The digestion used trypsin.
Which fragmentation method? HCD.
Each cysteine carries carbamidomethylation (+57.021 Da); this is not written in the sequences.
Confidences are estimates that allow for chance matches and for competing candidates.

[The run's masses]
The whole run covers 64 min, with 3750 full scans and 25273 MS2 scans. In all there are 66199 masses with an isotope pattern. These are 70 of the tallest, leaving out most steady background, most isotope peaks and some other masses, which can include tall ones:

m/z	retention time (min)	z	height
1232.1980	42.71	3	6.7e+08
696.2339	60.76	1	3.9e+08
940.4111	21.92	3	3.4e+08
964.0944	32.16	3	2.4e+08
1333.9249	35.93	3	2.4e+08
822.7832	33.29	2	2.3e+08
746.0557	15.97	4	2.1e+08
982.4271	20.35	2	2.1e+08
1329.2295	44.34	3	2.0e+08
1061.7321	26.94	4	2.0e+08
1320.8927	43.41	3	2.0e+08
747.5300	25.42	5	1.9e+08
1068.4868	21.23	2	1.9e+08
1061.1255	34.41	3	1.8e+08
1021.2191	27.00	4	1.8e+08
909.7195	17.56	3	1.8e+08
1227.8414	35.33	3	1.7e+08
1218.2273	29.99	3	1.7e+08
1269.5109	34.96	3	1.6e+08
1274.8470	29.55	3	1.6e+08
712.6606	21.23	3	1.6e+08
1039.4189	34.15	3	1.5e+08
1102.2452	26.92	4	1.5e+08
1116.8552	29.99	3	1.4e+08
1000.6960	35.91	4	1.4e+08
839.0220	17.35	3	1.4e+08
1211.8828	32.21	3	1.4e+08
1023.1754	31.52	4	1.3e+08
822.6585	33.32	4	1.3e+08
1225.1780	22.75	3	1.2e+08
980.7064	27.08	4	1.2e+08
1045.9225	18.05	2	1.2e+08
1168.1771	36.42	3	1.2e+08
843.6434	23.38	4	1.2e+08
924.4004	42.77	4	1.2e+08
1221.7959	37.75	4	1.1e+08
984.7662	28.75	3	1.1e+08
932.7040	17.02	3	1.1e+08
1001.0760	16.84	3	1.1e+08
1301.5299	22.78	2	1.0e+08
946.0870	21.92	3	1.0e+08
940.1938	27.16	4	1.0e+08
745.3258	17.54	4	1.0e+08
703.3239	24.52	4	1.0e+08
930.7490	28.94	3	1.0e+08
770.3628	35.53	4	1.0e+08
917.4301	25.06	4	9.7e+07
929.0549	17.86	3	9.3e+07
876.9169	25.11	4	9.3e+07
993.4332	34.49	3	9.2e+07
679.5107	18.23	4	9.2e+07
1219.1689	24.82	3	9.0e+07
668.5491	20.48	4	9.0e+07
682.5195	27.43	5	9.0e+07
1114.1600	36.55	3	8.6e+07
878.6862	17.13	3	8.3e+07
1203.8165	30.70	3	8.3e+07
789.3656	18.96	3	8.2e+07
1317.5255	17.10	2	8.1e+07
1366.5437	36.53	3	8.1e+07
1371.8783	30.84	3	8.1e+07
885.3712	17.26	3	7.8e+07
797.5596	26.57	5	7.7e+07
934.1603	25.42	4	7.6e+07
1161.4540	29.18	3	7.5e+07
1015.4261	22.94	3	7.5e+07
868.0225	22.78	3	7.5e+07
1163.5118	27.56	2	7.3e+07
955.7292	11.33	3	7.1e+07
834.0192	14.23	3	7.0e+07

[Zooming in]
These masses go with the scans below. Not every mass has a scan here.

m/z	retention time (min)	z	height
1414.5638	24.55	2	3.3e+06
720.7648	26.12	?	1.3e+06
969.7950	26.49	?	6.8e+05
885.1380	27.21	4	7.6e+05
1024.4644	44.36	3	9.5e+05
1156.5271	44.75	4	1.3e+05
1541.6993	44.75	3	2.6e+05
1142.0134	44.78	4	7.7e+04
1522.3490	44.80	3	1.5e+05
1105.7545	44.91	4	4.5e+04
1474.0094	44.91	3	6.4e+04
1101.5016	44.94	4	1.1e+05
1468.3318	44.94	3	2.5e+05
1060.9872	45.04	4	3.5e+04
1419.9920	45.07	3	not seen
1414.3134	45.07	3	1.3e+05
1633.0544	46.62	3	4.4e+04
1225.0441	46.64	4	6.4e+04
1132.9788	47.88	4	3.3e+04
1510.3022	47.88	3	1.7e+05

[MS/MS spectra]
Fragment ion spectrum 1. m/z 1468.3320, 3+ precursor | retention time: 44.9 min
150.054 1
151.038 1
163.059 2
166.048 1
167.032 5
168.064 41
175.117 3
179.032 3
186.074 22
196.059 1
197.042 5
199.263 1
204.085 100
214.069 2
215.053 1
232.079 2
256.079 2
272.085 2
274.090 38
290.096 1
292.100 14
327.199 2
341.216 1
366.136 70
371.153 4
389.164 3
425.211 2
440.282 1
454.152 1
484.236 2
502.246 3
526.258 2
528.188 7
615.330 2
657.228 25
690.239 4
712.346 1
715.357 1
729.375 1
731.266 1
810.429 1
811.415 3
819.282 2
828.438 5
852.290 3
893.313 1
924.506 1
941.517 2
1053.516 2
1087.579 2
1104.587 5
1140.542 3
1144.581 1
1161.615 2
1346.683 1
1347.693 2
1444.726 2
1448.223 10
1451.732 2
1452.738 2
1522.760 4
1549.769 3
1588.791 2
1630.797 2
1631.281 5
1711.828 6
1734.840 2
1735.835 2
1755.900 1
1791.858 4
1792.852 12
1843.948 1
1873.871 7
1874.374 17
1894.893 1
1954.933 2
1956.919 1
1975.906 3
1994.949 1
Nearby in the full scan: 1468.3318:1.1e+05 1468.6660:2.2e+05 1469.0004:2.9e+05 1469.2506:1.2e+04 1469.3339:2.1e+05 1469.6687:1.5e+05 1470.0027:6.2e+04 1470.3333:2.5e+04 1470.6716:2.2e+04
What each peak is:
  204.09 HexNAc
  366.14 HexHexNAc
  168.06 HexNAc-2H2O
  274.09 NeuAc-H2O
  657.23 HexHexNAcNeuAc
  186.07 HexNAc-H2O
  292.10 NeuAc
  1792.85 Y5++
  1448.22 Y1++
  528.19 Hex2HexNAc
  1711.83 Y4++
  828.44 b8
  1104.59 b10
  371.15 b4-H2O
  175.12 y1
  502.25 b5
  389.16 b4
  811.42 b8-NH3
  1549.77 Y2++
  941.52 b9
  425.21 y3
  272.09 b3-H2O
  1630.80 Y3++
  526.26 y4
  1444.73 b14
  327.20 internal LNV
  1588.79 y15
  1161.62 b11
  484.24 b5-H2O
  615.33 b6
  1144.58 b11-NH3
  1346.68 Y0++
  924.51 b9-NH3
  712.35 b7-NH3
  290.10 b3
  1755.90 b17
  440.28 internal VILN
  341.22 internal ILN
  729.38 b7
  810.43 b8-H2O
Sequence: SDSVILNVLYGPDAPTISPLN(HexNAc3Hex5NeuAc1)TSYR
Match confidence: 0.90

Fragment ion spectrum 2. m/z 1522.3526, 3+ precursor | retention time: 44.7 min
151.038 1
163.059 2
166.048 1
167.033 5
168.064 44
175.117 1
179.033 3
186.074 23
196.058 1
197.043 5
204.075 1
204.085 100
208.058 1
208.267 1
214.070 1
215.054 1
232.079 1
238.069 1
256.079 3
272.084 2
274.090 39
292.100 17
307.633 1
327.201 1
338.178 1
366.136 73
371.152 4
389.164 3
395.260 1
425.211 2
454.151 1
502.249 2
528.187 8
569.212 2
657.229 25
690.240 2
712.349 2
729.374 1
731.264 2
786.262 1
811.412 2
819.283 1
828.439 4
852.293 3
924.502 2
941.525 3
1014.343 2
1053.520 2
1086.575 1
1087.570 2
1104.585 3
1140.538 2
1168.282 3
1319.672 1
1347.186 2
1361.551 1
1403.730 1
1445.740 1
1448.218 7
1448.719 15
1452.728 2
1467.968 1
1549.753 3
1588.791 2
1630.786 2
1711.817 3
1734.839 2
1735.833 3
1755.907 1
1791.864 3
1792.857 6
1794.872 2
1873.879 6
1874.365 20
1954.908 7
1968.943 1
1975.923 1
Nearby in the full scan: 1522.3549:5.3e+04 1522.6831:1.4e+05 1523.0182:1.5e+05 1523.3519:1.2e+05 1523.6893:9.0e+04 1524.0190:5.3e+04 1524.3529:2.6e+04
What each peak is:
  204.09 HexNAc
  366.14 HexHexNAc
  168.06 HexNAc-2H2O
  274.09 NeuAc-H2O
  657.23 HexHexNAcNeuAc
  186.07 HexNAc-H2O
  292.10 NeuAc
  1448.72 Y1++ M+1
  528.19 Hex2HexNAc
  1448.22 Y1++
  1792.86 Y5++
  828.44 b8
  371.15 b4-H2O
  1104.59 b10
  1711.82 Y4++
  1735.83 y16-NH3 M+1
  389.16 b4
  941.53 b9
  1549.75 Y2++
  1630.79 Y3++
  1087.57 b10-NH3
  502.25 b5
  272.08 b3-H2O
  1734.84 y16-NH3
  712.35 b7-NH3
  924.50 b9-NH3
  425.21 y3
  811.41 b8-NH3
  1588.79 y15
  338.18 y2
  327.20 internal LNV
  1086.58 b10-H2O
  1319.67 y12
  729.37 b7
  1755.91 b17
  175.12 y1
Sequence: SDSVILNVLYGPDAPTISPLN(HexNAc3Hex6NeuAc1)TSYR
Match confidence: 0.90

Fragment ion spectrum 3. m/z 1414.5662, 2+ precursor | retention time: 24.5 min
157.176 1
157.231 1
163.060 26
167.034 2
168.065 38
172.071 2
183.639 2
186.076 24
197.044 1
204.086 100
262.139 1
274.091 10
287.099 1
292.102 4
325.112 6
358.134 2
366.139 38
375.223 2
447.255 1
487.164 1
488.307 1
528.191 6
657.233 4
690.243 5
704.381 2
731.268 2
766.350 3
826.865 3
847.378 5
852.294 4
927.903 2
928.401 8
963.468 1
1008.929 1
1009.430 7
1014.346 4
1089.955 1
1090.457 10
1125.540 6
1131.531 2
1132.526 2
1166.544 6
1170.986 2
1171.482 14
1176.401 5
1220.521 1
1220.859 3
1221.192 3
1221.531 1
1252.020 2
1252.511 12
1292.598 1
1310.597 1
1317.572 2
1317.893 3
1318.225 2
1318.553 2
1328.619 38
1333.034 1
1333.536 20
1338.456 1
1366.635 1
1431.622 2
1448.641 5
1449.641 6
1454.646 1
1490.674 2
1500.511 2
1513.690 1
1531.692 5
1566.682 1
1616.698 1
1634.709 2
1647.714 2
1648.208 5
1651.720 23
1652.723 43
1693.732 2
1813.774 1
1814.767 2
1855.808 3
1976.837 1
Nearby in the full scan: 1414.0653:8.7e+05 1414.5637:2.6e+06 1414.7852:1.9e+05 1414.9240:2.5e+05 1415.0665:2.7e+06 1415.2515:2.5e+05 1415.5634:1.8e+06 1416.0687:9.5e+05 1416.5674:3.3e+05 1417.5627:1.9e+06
What each peak is:
  204.09 HexNAc
  1328.62 Y1
  168.07 HexNAc-2H2O
  366.14 HexHexNAc
  186.08 HexNAc-H2O
  928.40 Y4++
  1009.43 Y5++
  528.19 Hex2HexNAc
  1125.54 Y0
  1531.69 Y2
  847.38 b8-NH3
  766.35 Y2++
  1855.81 Y4
  1693.73 Y3
  375.22 y3
  704.38 y6
  262.14 y2
  488.31 y4
  963.47 y8-H2O
Sequence: GSNYSEILDK with an N-glycan of about 1703 Da, composition not settled
Match confidence: 0.90

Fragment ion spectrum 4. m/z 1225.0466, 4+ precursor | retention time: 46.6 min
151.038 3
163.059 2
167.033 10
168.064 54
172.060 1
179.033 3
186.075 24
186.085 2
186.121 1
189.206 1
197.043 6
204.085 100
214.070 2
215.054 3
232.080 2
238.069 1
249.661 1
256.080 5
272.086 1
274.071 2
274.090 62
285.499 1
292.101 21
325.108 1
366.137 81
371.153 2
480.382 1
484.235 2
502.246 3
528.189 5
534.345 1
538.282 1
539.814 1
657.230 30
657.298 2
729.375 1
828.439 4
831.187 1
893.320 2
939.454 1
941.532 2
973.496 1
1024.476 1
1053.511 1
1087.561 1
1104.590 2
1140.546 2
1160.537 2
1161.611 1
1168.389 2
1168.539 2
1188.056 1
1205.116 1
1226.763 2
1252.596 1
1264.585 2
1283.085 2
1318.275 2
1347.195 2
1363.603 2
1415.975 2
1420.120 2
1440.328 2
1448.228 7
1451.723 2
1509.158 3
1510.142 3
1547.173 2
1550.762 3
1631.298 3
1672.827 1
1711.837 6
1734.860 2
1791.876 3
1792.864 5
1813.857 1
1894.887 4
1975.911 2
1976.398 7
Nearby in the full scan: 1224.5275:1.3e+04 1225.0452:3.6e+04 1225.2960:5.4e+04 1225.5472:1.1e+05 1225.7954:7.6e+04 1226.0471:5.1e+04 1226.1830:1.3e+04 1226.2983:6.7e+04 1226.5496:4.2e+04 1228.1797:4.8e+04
What each peak is:
  204.09 HexNAc
  366.14 HexHexNAc
  274.09 NeuAc-H2O
  168.06 HexNAc-2H2O
  657.23 HexHexNAcNeuAc
  186.08 HexNAc-H2O
  292.10 NeuAc
  1448.23 Y1++
  1711.84 Y4++
  528.19 Hex2HexNAc
  1792.86 Y5++
  828.44 b8
  502.25 b5
  941.53 b9
  371.15 b4-H2O
  1104.59 b10
  484.24 b5-H2O
  1087.56 b10-NH3
  973.50 y18-H2O++
  729.38 b7
  272.09 b3-H2O
  1161.61 b11
Sequence: SDSVILNVLYGPDAPTISPLN(HexNAc4Hex5NeuAc2)TSYR
Match confidence: 0.90

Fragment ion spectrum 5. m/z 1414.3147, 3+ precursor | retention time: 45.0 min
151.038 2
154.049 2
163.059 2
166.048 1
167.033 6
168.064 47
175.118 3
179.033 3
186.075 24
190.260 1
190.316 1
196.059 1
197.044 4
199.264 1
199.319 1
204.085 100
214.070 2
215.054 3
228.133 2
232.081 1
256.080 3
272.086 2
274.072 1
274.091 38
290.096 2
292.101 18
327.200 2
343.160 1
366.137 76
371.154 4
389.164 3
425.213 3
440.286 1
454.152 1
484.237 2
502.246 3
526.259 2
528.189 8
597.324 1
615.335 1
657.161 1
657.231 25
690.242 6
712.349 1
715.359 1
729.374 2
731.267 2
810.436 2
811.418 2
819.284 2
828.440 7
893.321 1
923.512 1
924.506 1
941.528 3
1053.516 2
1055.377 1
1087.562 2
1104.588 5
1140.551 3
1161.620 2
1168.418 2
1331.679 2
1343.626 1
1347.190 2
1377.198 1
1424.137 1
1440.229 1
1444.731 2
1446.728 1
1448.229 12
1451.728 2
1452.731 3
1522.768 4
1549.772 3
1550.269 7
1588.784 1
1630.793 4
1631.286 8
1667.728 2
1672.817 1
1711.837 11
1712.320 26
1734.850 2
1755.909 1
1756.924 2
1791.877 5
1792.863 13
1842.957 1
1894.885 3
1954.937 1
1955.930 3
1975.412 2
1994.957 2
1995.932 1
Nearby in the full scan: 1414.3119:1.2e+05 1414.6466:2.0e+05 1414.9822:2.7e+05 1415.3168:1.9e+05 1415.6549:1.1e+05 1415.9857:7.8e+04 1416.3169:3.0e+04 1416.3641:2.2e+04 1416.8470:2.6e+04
What each peak is:
  204.09 HexNAc
  366.14 HexHexNAc
  168.06 HexNAc-2H2O
  274.09 NeuAc-H2O
  657.23 HexHexNAcNeuAc
  186.08 HexNAc-H2O
  292.10 NeuAc
  1792.86 Y5++
  1448.23 Y1++
  1711.84 Y4++
  1631.29 Y3++ M+1
  528.19 Hex2HexNAc
  1550.27 Y2++ M+1
  828.44 b8
  1104.59 b10
  371.15 b4-H2O
  1630.79 Y3++
  502.25 b5
  389.16 b4
  175.12 y1
  1549.77 Y2++
  941.53 b9
  425.21 y3
  1444.73 b14
  811.42 b8-NH3
  729.37 b7
  327.20 internal LNV
  484.24 b5-H2O
  1756.92 b17 M+1
  1087.56 b10-NH3
  272.09 b3-H2O
  1161.62 b11
  810.44 b8-H2O
  290.10 b3
  228.13 internal LN
  526.26 y4
  924.51 b9-NH3
  615.34 b6
  712.35 b7-NH3
  923.51 b9-H2O
  1588.78 y15
  1755.91 b17
  440.29 internal VILN
  597.32 b6-H2O
  1842.96 b18
Sequence: SDSVILNVLYGPDAPTISPLN(HexNAc3Hex4NeuAc1)TSYR
Match confidence: 0.90

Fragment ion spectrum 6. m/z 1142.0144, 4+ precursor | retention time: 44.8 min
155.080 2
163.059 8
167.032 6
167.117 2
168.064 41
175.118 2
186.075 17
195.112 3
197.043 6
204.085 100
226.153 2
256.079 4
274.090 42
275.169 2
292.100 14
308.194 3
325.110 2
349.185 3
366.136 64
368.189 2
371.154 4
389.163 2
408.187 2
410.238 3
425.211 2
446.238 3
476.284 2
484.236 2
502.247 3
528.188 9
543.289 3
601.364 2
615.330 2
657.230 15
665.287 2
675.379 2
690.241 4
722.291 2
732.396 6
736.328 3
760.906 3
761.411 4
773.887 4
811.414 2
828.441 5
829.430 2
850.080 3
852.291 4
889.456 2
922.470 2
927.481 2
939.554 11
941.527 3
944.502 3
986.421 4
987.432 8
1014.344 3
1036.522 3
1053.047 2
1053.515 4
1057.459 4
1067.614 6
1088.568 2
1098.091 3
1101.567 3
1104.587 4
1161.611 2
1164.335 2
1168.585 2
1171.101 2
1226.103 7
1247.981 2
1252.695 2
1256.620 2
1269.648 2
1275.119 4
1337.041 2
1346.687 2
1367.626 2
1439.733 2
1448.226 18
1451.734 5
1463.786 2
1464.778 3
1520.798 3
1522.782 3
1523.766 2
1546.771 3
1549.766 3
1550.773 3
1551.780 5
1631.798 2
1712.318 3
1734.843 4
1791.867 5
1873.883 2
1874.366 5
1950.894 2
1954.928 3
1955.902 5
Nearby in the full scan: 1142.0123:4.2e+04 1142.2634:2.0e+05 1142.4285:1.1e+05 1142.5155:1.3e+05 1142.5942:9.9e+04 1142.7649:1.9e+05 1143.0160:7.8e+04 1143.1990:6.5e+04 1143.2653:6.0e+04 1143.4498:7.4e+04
What each peak is:
  204.09 HexNAc
  366.14 HexHexNAc
  274.09 NeuAc-H2O
  168.06 HexNAc-2H2O
  1448.23 Y1++
  186.08 HexNAc-H2O
  657.23 HexHexNAcNeuAc
  292.10 NeuAc
  528.19 Hex2HexNAc
  828.44 b8
  1104.59 b10
  371.15 b4-H2O
  502.25 b5
  941.53 b9
  1549.77 Y2++
  368.19 y6-H2O++
  155.08 internal GP
  1346.69 Y0++
  425.21 y3
  408.19 y3-NH3
  484.24 b5-H2O
  1161.61 b11
  615.33 b6
  811.41 b8-NH3
  389.16 b4
  1523.77 b15-H2O
  175.12 y1
Sequence: SDSVILNVLYGPDAPTISPLN(HexNAc3Hex6NeuAc1)TSYR
Match confidence: 0.90

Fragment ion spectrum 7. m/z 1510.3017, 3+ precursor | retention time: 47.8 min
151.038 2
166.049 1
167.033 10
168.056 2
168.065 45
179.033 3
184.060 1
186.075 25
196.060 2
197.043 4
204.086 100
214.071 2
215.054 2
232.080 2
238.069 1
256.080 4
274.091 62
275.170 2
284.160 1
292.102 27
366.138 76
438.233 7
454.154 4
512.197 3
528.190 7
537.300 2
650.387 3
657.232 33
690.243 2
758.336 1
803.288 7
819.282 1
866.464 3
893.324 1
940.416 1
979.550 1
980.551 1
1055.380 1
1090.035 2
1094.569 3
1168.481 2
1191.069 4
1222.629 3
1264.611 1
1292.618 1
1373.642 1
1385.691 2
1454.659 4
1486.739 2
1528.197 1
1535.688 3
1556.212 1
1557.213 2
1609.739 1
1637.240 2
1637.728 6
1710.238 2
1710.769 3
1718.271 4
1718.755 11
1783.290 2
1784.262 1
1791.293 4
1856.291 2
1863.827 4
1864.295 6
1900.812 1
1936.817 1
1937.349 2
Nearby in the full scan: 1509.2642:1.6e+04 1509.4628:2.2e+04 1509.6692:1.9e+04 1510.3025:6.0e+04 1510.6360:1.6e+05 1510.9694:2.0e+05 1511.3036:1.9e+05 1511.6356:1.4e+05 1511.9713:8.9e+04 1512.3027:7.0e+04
What each peak is:
  204.09 HexNAc
  366.14 HexHexNAc
  274.09 NeuAc-H2O
  168.07 HexNAc-2H2O
  657.23 HexHexNAcNeuAc
  292.10 NeuAc
  186.08 HexNAc-H2O
  438.23 y4
  528.19 Hex2HexNAc
  1191.07 Y1++
  1454.66 Y4++
  866.46 y8
  1222.63 y11
  512.20 HexHexNAcFuc
  650.39 y6
  1094.57 y10
  1535.69 Y5++
  275.17 y3
  1486.74 y13
  537.30 y5
  1385.69 y12
  980.55 y9 M+1
  1292.62 Y2++
  979.55 y9
  1373.64 Y3++
  284.16 b3-H2O
Sequence: SLTFN(HexNAc4Hex5Fuc1NeuAc2)ETYQDISELVYGAK
Match confidence: 0.90

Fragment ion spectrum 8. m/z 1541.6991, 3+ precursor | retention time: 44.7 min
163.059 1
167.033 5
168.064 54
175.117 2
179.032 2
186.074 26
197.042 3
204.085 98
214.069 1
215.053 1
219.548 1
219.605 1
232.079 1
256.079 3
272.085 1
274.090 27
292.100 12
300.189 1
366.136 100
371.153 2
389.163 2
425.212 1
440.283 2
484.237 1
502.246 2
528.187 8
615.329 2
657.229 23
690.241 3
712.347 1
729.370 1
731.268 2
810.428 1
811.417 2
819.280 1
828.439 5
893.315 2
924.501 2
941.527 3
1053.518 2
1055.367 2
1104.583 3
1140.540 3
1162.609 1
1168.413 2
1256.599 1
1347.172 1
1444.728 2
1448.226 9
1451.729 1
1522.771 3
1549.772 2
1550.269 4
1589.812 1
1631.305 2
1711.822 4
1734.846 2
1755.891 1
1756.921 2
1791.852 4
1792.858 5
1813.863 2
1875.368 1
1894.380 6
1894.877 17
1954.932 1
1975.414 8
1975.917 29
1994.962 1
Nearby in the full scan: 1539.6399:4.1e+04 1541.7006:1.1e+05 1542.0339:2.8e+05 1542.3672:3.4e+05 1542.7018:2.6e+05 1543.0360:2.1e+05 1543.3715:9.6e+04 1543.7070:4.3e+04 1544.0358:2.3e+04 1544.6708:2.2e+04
What each peak is:
  366.14 HexHexNAc
  204.09 HexNAc
  168.06 HexNAc-2H2O
  186.07 HexNAc-H2O
  1448.23 Y1++
  528.19 Hex2HexNAc
  828.44 b8
  1711.82 Y4++
  1550.27 Y2++ M+1
  1104.58 b10
  941.53 b9
  371.15 b4-H2O
  502.25 b5
  389.16 b4
  615.33 b6
  924.50 b9-NH3
  175.12 y1
  1549.77 Y2++
  1444.73 b14
  811.42 b8-NH3
  440.28 internal VILN
  712.35 b7-NH3
  810.43 b8-H2O
  729.37 b7
  425.21 y3
  484.24 b5-H2O
  300.19 internal SVI
  272.09 b3-H2O
  1755.89 b17
Sequence: SDSVILNVLYGPDAPTISPLNTSYR, glycosylated (about 1931 Da of glycan, composition uncertain)
Match confidence: 0.90

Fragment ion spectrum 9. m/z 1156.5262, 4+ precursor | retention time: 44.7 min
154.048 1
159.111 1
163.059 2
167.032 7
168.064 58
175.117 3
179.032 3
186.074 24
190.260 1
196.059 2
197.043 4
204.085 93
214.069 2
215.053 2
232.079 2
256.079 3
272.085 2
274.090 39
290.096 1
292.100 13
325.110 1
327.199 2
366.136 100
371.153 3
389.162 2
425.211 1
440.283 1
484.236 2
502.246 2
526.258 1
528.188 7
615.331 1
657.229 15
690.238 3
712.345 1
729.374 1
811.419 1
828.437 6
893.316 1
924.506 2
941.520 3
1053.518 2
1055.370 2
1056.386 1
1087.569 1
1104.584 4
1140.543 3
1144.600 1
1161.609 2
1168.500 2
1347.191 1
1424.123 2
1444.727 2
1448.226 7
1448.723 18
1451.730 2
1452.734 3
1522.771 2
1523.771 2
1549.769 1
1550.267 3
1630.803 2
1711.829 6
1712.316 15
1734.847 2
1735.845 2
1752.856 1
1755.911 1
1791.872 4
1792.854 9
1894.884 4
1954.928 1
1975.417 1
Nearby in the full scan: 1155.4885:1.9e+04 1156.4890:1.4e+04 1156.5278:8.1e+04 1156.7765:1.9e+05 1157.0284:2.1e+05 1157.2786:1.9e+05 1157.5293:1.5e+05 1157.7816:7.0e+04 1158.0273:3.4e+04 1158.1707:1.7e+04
What each peak is:
  366.14 HexHexNAc
  204.09 HexNAc
  168.06 HexNAc-2H2O
  186.07 HexNAc-H2O
  1448.72 Y1++ M+1
  1712.32 Y4++ M+1
  1792.85 Y5++
  1448.23 Y1++
  528.19 Hex2HexNAc
  828.44 b8
  1711.83 Y4++
  1104.58 b10
  1550.27 Y2++ M+1
  175.12 y1
  941.52 b9
  371.15 b4-H2O
  1630.80 Y3++
  389.16 b4
  1523.77 b15-H2O
  502.25 b5
  1444.73 b14
  272.09 b3-H2O
  1161.61 b11
  484.24 b5-H2O
  327.20 internal LNV
  924.51 b9-NH3
  811.42 b8-NH3
  425.21 y3
  1549.77 Y2++
  712.35 b7-NH3
  615.33 b6
  729.37 b7
  440.28 internal VILN
  290.10 b3
  1087.57 b10-NH3
  526.26 y4
  1755.91 b17
Sequence: SDSVILNVLYGPDAPTISPLNTSYR plus an N-glycan near 1931 Da; its composition is open
Match confidence: 0.90

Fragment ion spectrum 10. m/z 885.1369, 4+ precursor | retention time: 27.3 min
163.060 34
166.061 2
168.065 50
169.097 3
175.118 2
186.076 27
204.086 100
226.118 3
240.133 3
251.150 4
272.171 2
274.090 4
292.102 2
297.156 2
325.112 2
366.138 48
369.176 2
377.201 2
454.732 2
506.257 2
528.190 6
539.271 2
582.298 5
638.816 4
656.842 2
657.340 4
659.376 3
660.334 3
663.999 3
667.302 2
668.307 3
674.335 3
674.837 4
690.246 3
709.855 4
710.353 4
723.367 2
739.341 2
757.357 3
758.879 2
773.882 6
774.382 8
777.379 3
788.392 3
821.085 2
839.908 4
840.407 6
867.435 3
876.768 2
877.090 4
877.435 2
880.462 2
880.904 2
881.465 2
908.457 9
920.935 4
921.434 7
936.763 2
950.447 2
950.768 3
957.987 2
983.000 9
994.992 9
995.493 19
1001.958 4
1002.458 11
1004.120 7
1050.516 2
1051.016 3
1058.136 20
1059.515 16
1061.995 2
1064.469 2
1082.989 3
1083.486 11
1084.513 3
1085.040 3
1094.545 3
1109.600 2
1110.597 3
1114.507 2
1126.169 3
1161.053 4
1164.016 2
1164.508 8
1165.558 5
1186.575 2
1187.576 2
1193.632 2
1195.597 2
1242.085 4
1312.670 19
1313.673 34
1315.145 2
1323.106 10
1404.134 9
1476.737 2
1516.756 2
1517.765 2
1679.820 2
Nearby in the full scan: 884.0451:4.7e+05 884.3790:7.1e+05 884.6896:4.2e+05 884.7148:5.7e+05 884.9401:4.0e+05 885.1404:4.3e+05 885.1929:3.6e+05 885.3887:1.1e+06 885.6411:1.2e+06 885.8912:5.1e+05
What each peak is:
  204.09 HexNAc
  168.07 HexNAc-2H2O
  366.14 HexHexNAc
  186.08 HexNAc-H2O
  1059.52 b10-NH3
  774.38 b7
  528.19 Hex2HexNAc
  582.30 b11++
  1242.09 Y5++
  1161.05 Y4++
  757.36 b7-NH3
  660.33 b12++
  175.12 y1
  297.16 b3-H2O
  272.17 y2
Sequence: NVTLSCVSKSSRPR carrying about 1947 Da of N-glycan of unsettled composition
Match confidence: 0.90

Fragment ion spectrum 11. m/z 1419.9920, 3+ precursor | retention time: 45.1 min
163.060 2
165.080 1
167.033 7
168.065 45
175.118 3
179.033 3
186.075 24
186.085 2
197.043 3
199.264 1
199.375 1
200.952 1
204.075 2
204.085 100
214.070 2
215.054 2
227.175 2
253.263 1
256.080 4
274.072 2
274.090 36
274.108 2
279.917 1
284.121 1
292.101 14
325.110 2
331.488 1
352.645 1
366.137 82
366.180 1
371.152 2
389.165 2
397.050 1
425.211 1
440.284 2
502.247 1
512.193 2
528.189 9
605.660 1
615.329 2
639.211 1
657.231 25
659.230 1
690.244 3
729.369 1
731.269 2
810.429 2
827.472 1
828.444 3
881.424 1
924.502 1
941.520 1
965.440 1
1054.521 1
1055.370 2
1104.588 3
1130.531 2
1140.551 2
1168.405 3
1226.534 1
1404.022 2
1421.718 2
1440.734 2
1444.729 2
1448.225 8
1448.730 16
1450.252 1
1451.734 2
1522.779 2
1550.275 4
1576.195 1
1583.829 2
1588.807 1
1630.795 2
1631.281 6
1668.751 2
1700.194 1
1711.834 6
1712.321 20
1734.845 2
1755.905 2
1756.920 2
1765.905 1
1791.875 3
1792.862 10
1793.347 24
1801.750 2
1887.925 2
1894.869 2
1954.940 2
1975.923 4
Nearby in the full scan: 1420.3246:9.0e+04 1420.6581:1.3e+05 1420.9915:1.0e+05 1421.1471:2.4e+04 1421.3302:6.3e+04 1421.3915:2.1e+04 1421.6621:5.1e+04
What each peak is:
  204.09 HexNAc
  366.14 HexHexNAc
  168.07 HexNAc-2H2O
  186.08 HexNAc-H2O
  1712.32 Y4++ M+1
  1448.73 Y1++ M+1
  1792.86 Y5++
  528.19 Hex2HexNAc
  1448.23 Y1++
  1711.83 Y4++
  1104.59 b10
  828.44 b8
  175.12 y1
  371.15 b4-H2O
  389.17 b4
  1756.92 b17 M+1
  440.28 internal VILN
  1444.73 b14
  1630.80 Y3++
  615.33 b6
  512.19 HexHexNAcFuc
  1755.91 b17
  810.43 b8-H2O
  1734.85 y16-NH3
  227.18 internal IL
  502.25 b5
  924.50 b9-NH3
  1588.81 y15
  941.52 b9
  729.37 b7
  284.12 internal PDA
  425.21 y3
Sequence: SDSVILNVLYGPDAPTISPLNTSYR plus an N-glycan near 1566 Da; its composition is open
Match confidence: 0.90

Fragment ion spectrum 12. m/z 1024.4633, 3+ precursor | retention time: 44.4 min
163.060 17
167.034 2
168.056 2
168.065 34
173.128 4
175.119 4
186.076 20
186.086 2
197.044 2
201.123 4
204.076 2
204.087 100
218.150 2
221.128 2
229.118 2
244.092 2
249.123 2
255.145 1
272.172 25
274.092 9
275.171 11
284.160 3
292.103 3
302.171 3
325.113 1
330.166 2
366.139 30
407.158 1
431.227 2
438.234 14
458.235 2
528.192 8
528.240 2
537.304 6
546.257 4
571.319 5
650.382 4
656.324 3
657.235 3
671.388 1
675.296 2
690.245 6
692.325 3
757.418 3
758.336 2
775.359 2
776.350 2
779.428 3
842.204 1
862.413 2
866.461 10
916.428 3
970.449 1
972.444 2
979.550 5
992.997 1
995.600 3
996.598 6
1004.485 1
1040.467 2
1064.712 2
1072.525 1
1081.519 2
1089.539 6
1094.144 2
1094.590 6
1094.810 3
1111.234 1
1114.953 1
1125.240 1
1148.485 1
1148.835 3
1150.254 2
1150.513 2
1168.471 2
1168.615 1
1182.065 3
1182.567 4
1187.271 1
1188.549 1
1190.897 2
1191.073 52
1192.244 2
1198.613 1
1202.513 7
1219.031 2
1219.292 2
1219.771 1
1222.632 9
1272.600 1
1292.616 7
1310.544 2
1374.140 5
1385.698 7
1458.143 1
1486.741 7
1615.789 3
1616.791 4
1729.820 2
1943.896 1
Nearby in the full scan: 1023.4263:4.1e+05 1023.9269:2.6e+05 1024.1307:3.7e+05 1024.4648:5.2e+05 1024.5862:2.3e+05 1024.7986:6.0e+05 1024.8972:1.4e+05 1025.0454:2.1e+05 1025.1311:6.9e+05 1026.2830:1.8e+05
What each peak is:
  204.09 HexNAc
  1191.07 Y1++
  168.07 HexNAc-2H2O
  366.14 HexHexNAc
  186.08 HexNAc-H2O
  438.23 y4
  275.17 y3
  866.46 y8
  1222.63 y11
  528.19 Hex2HexNAc
  1292.62 Y2++
  1486.74 y13
  1385.70 y12
  537.30 y5
  1089.54 Y0++
  979.55 y9
  173.13 a2
  650.38 y6
  546.26 b5-NH3
  201.12 b2
  1616.79 y14 M+1
  1615.79 y14
  692.33 b6
  779.43 y7
  302.17 b3
  284.16 b3-H2O
  221.13 internal TF-CO
  675.30 b6-NH3
  229.12 internal DI
  1729.82 y15
  775.36 b7-H2O
  776.35 b7-NH3
  249.12 internal TF
  244.09 internal NE
  330.17 internal ISE
  218.15 y2
  431.23 b4-H2O
  1943.90 b17-NH3
  407.16 internal YQD
Sequence: SLTFNETYQDISELVYGAK with an N-glycan of about 892 Da, composition not settled, taking the precursor as the M+1 isotope peak
Match confidence: 0.90

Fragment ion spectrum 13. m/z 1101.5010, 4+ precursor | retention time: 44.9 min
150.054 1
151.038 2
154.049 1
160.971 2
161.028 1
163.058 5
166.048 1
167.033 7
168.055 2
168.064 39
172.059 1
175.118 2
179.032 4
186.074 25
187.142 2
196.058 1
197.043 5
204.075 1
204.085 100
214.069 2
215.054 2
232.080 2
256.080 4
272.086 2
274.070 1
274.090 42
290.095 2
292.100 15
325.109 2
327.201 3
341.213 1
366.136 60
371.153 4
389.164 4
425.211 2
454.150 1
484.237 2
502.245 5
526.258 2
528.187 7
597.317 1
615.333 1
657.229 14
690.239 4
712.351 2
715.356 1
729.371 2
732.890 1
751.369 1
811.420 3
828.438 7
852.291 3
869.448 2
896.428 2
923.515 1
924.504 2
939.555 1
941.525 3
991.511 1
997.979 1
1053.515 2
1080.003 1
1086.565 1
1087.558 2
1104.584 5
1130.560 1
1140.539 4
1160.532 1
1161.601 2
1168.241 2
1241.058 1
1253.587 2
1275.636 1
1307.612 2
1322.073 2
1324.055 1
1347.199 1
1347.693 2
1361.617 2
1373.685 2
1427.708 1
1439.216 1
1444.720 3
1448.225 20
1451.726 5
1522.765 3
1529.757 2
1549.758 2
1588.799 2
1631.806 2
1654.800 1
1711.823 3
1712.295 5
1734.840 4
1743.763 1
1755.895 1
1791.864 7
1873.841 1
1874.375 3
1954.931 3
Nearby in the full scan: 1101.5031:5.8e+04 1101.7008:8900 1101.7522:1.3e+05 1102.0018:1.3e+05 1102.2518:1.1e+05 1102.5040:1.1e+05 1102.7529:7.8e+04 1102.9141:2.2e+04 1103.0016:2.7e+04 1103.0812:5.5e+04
What each peak is:
  204.09 HexNAc
  366.14 HexHexNAc
  274.09 NeuAc-H2O
  168.06 HexNAc-2H2O
  186.07 HexNAc-H2O
  1448.23 Y1++
  292.10 NeuAc
  657.23 HexHexNAcNeuAc
  528.19 Hex2HexNAc
  828.44 b8
  1104.58 b10
  502.25 b5
  371.15 b4-H2O
  389.16 b4
  811.42 b8-NH3
  941.53 b9
  327.20 internal LNV
  1711.82 Y4++
  1444.72 b14
  1549.76 Y2++
  729.37 b7
  425.21 y3
  290.10 b3
  712.35 b7-NH3
  484.24 b5-H2O
  175.12 y1
  272.09 b3-H2O
  526.26 y4
  924.50 b9-NH3
  1161.60 b11
  1373.69 b13
  1087.56 b10-NH3
  1755.90 b17
  1086.57 b10-H2O
  615.33 b6
  597.32 b6-H2O
  923.52 b9-H2O
  341.21 internal ILN
Sequence: SDSVILNVLYGPDAPTISPLN(HexNAc3Hex5NeuAc1)TSYR
Match confidence: 0.90

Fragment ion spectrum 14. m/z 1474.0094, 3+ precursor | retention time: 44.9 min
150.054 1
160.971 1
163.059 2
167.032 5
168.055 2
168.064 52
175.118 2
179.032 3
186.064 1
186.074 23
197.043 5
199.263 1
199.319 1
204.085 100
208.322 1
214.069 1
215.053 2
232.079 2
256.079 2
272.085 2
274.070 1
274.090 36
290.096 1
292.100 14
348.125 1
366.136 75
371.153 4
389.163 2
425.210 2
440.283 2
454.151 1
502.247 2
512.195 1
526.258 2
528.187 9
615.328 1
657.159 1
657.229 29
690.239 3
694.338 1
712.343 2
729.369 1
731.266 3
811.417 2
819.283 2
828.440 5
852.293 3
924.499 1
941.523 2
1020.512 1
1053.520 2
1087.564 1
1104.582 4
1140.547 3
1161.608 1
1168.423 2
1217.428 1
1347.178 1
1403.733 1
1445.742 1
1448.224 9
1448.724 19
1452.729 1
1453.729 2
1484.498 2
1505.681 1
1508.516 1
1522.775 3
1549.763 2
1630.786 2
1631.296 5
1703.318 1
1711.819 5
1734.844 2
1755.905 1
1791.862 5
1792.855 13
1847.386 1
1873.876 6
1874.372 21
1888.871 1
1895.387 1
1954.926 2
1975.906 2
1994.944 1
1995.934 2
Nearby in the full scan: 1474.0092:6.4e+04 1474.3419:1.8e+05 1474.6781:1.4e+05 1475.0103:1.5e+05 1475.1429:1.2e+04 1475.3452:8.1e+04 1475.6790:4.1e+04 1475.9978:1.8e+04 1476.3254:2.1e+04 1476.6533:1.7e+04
What each peak is:
  204.09 HexNAc
  366.14 HexHexNAc
  168.06 HexNAc-2H2O
  186.07 HexNAc-H2O
  1448.72 Y1++ M+1
  1792.86 Y5++
  1448.22 Y1++
  528.19 Hex2HexNAc
  1711.82 Y4++
  828.44 b8
  1631.30 Y3++ M+1
  1104.58 b10
  371.15 b4-H2O
  502.25 b5
  389.16 b4
  941.52 b9
  175.12 y1
  811.42 b8-NH3
  1549.76 Y2++
  1630.79 Y3++
  272.09 b3-H2O
  425.21 y3
  526.26 y4
  440.28 internal VILN
  712.34 b7-NH3
  729.37 b7
  290.10 b3
  615.33 b6
  1755.91 b17
  512.20 HexHexNAcFuc
  1087.56 b10-NH3
  1161.61 b11
  924.50 b9-NH3
Sequence: SDSVILNVLYGPDAPTISPLNTSYR carrying about 1728 Da of N-glycan of unsettled composition
Match confidence: 0.90

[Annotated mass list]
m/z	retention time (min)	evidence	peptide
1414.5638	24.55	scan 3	GSNYSEILDK plus an N-glycan near 1703 Da; its composition is open
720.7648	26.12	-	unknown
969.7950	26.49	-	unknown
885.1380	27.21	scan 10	NVTLSCVSKSSRPR with an N-glycan of about 1947 Da, composition not settled
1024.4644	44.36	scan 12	SLTFNETYQDISELVYGAK carrying about 892 Da of N-glycan of unsettled composition, taking the precursor as the M+1 isotope peak
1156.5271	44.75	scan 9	SDSVILNVLYGPDAPTISPLNTSYR, glycosylated (about 1931 Da of glycan, composition uncertain)
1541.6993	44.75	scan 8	SDSVILNVLYGPDAPTISPLNTSYR, glycosylated (about 1931 Da of glycan, composition uncertain)
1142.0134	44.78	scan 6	SDSVILNVLYGPDAPTISPLN(HexNAc3Hex6NeuAc1)TSYR
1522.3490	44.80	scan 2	SDSVILNVLYGPDAPTISPLN(HexNAc3Hex6NeuAc1)TSYR
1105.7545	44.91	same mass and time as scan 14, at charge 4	SDSVILNVLYGPDAPTISPLNTSYR, glycosylated (about 1728 Da of glycan, composition uncertain)
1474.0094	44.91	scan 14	SDSVILNVLYGPDAPTISPLNTSYR, glycosylated (about 1728 Da of glycan, composition uncertain)
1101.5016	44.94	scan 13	SDSVILNVLYGPDAPTISPLN(HexNAc3Hex5NeuAc1)TSYR
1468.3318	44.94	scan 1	SDSVILNVLYGPDAPTISPLN(HexNAc3Hex5NeuAc1)TSYR
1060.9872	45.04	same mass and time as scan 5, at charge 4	SDSVILNVLYGPDAPTISPLN(HexNAc3Hex4NeuAc1)TSYR
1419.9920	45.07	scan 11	SDSVILNVLYGPDAPTISPLNTSYR carrying about 1566 Da of N-glycan of unsettled composition
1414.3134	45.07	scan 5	SDSVILNVLYGPDAPTISPLN(HexNAc3Hex4NeuAc1)TSYR
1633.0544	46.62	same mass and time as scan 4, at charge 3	SDSVILNVLYGPDAPTISPLN(HexNAc4Hex5NeuAc2)TSYR
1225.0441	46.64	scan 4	SDSVILNVLYGPDAPTISPLN(HexNAc4Hex5NeuAc2)TSYR
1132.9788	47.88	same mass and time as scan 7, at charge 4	SLTFN(HexNAc4Hex5Fuc1NeuAc2)ETYQDISELVYGAK
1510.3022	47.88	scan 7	SLTFN(HexNAc4Hex5Fuc1NeuAc2)ETYQDISELVYGAK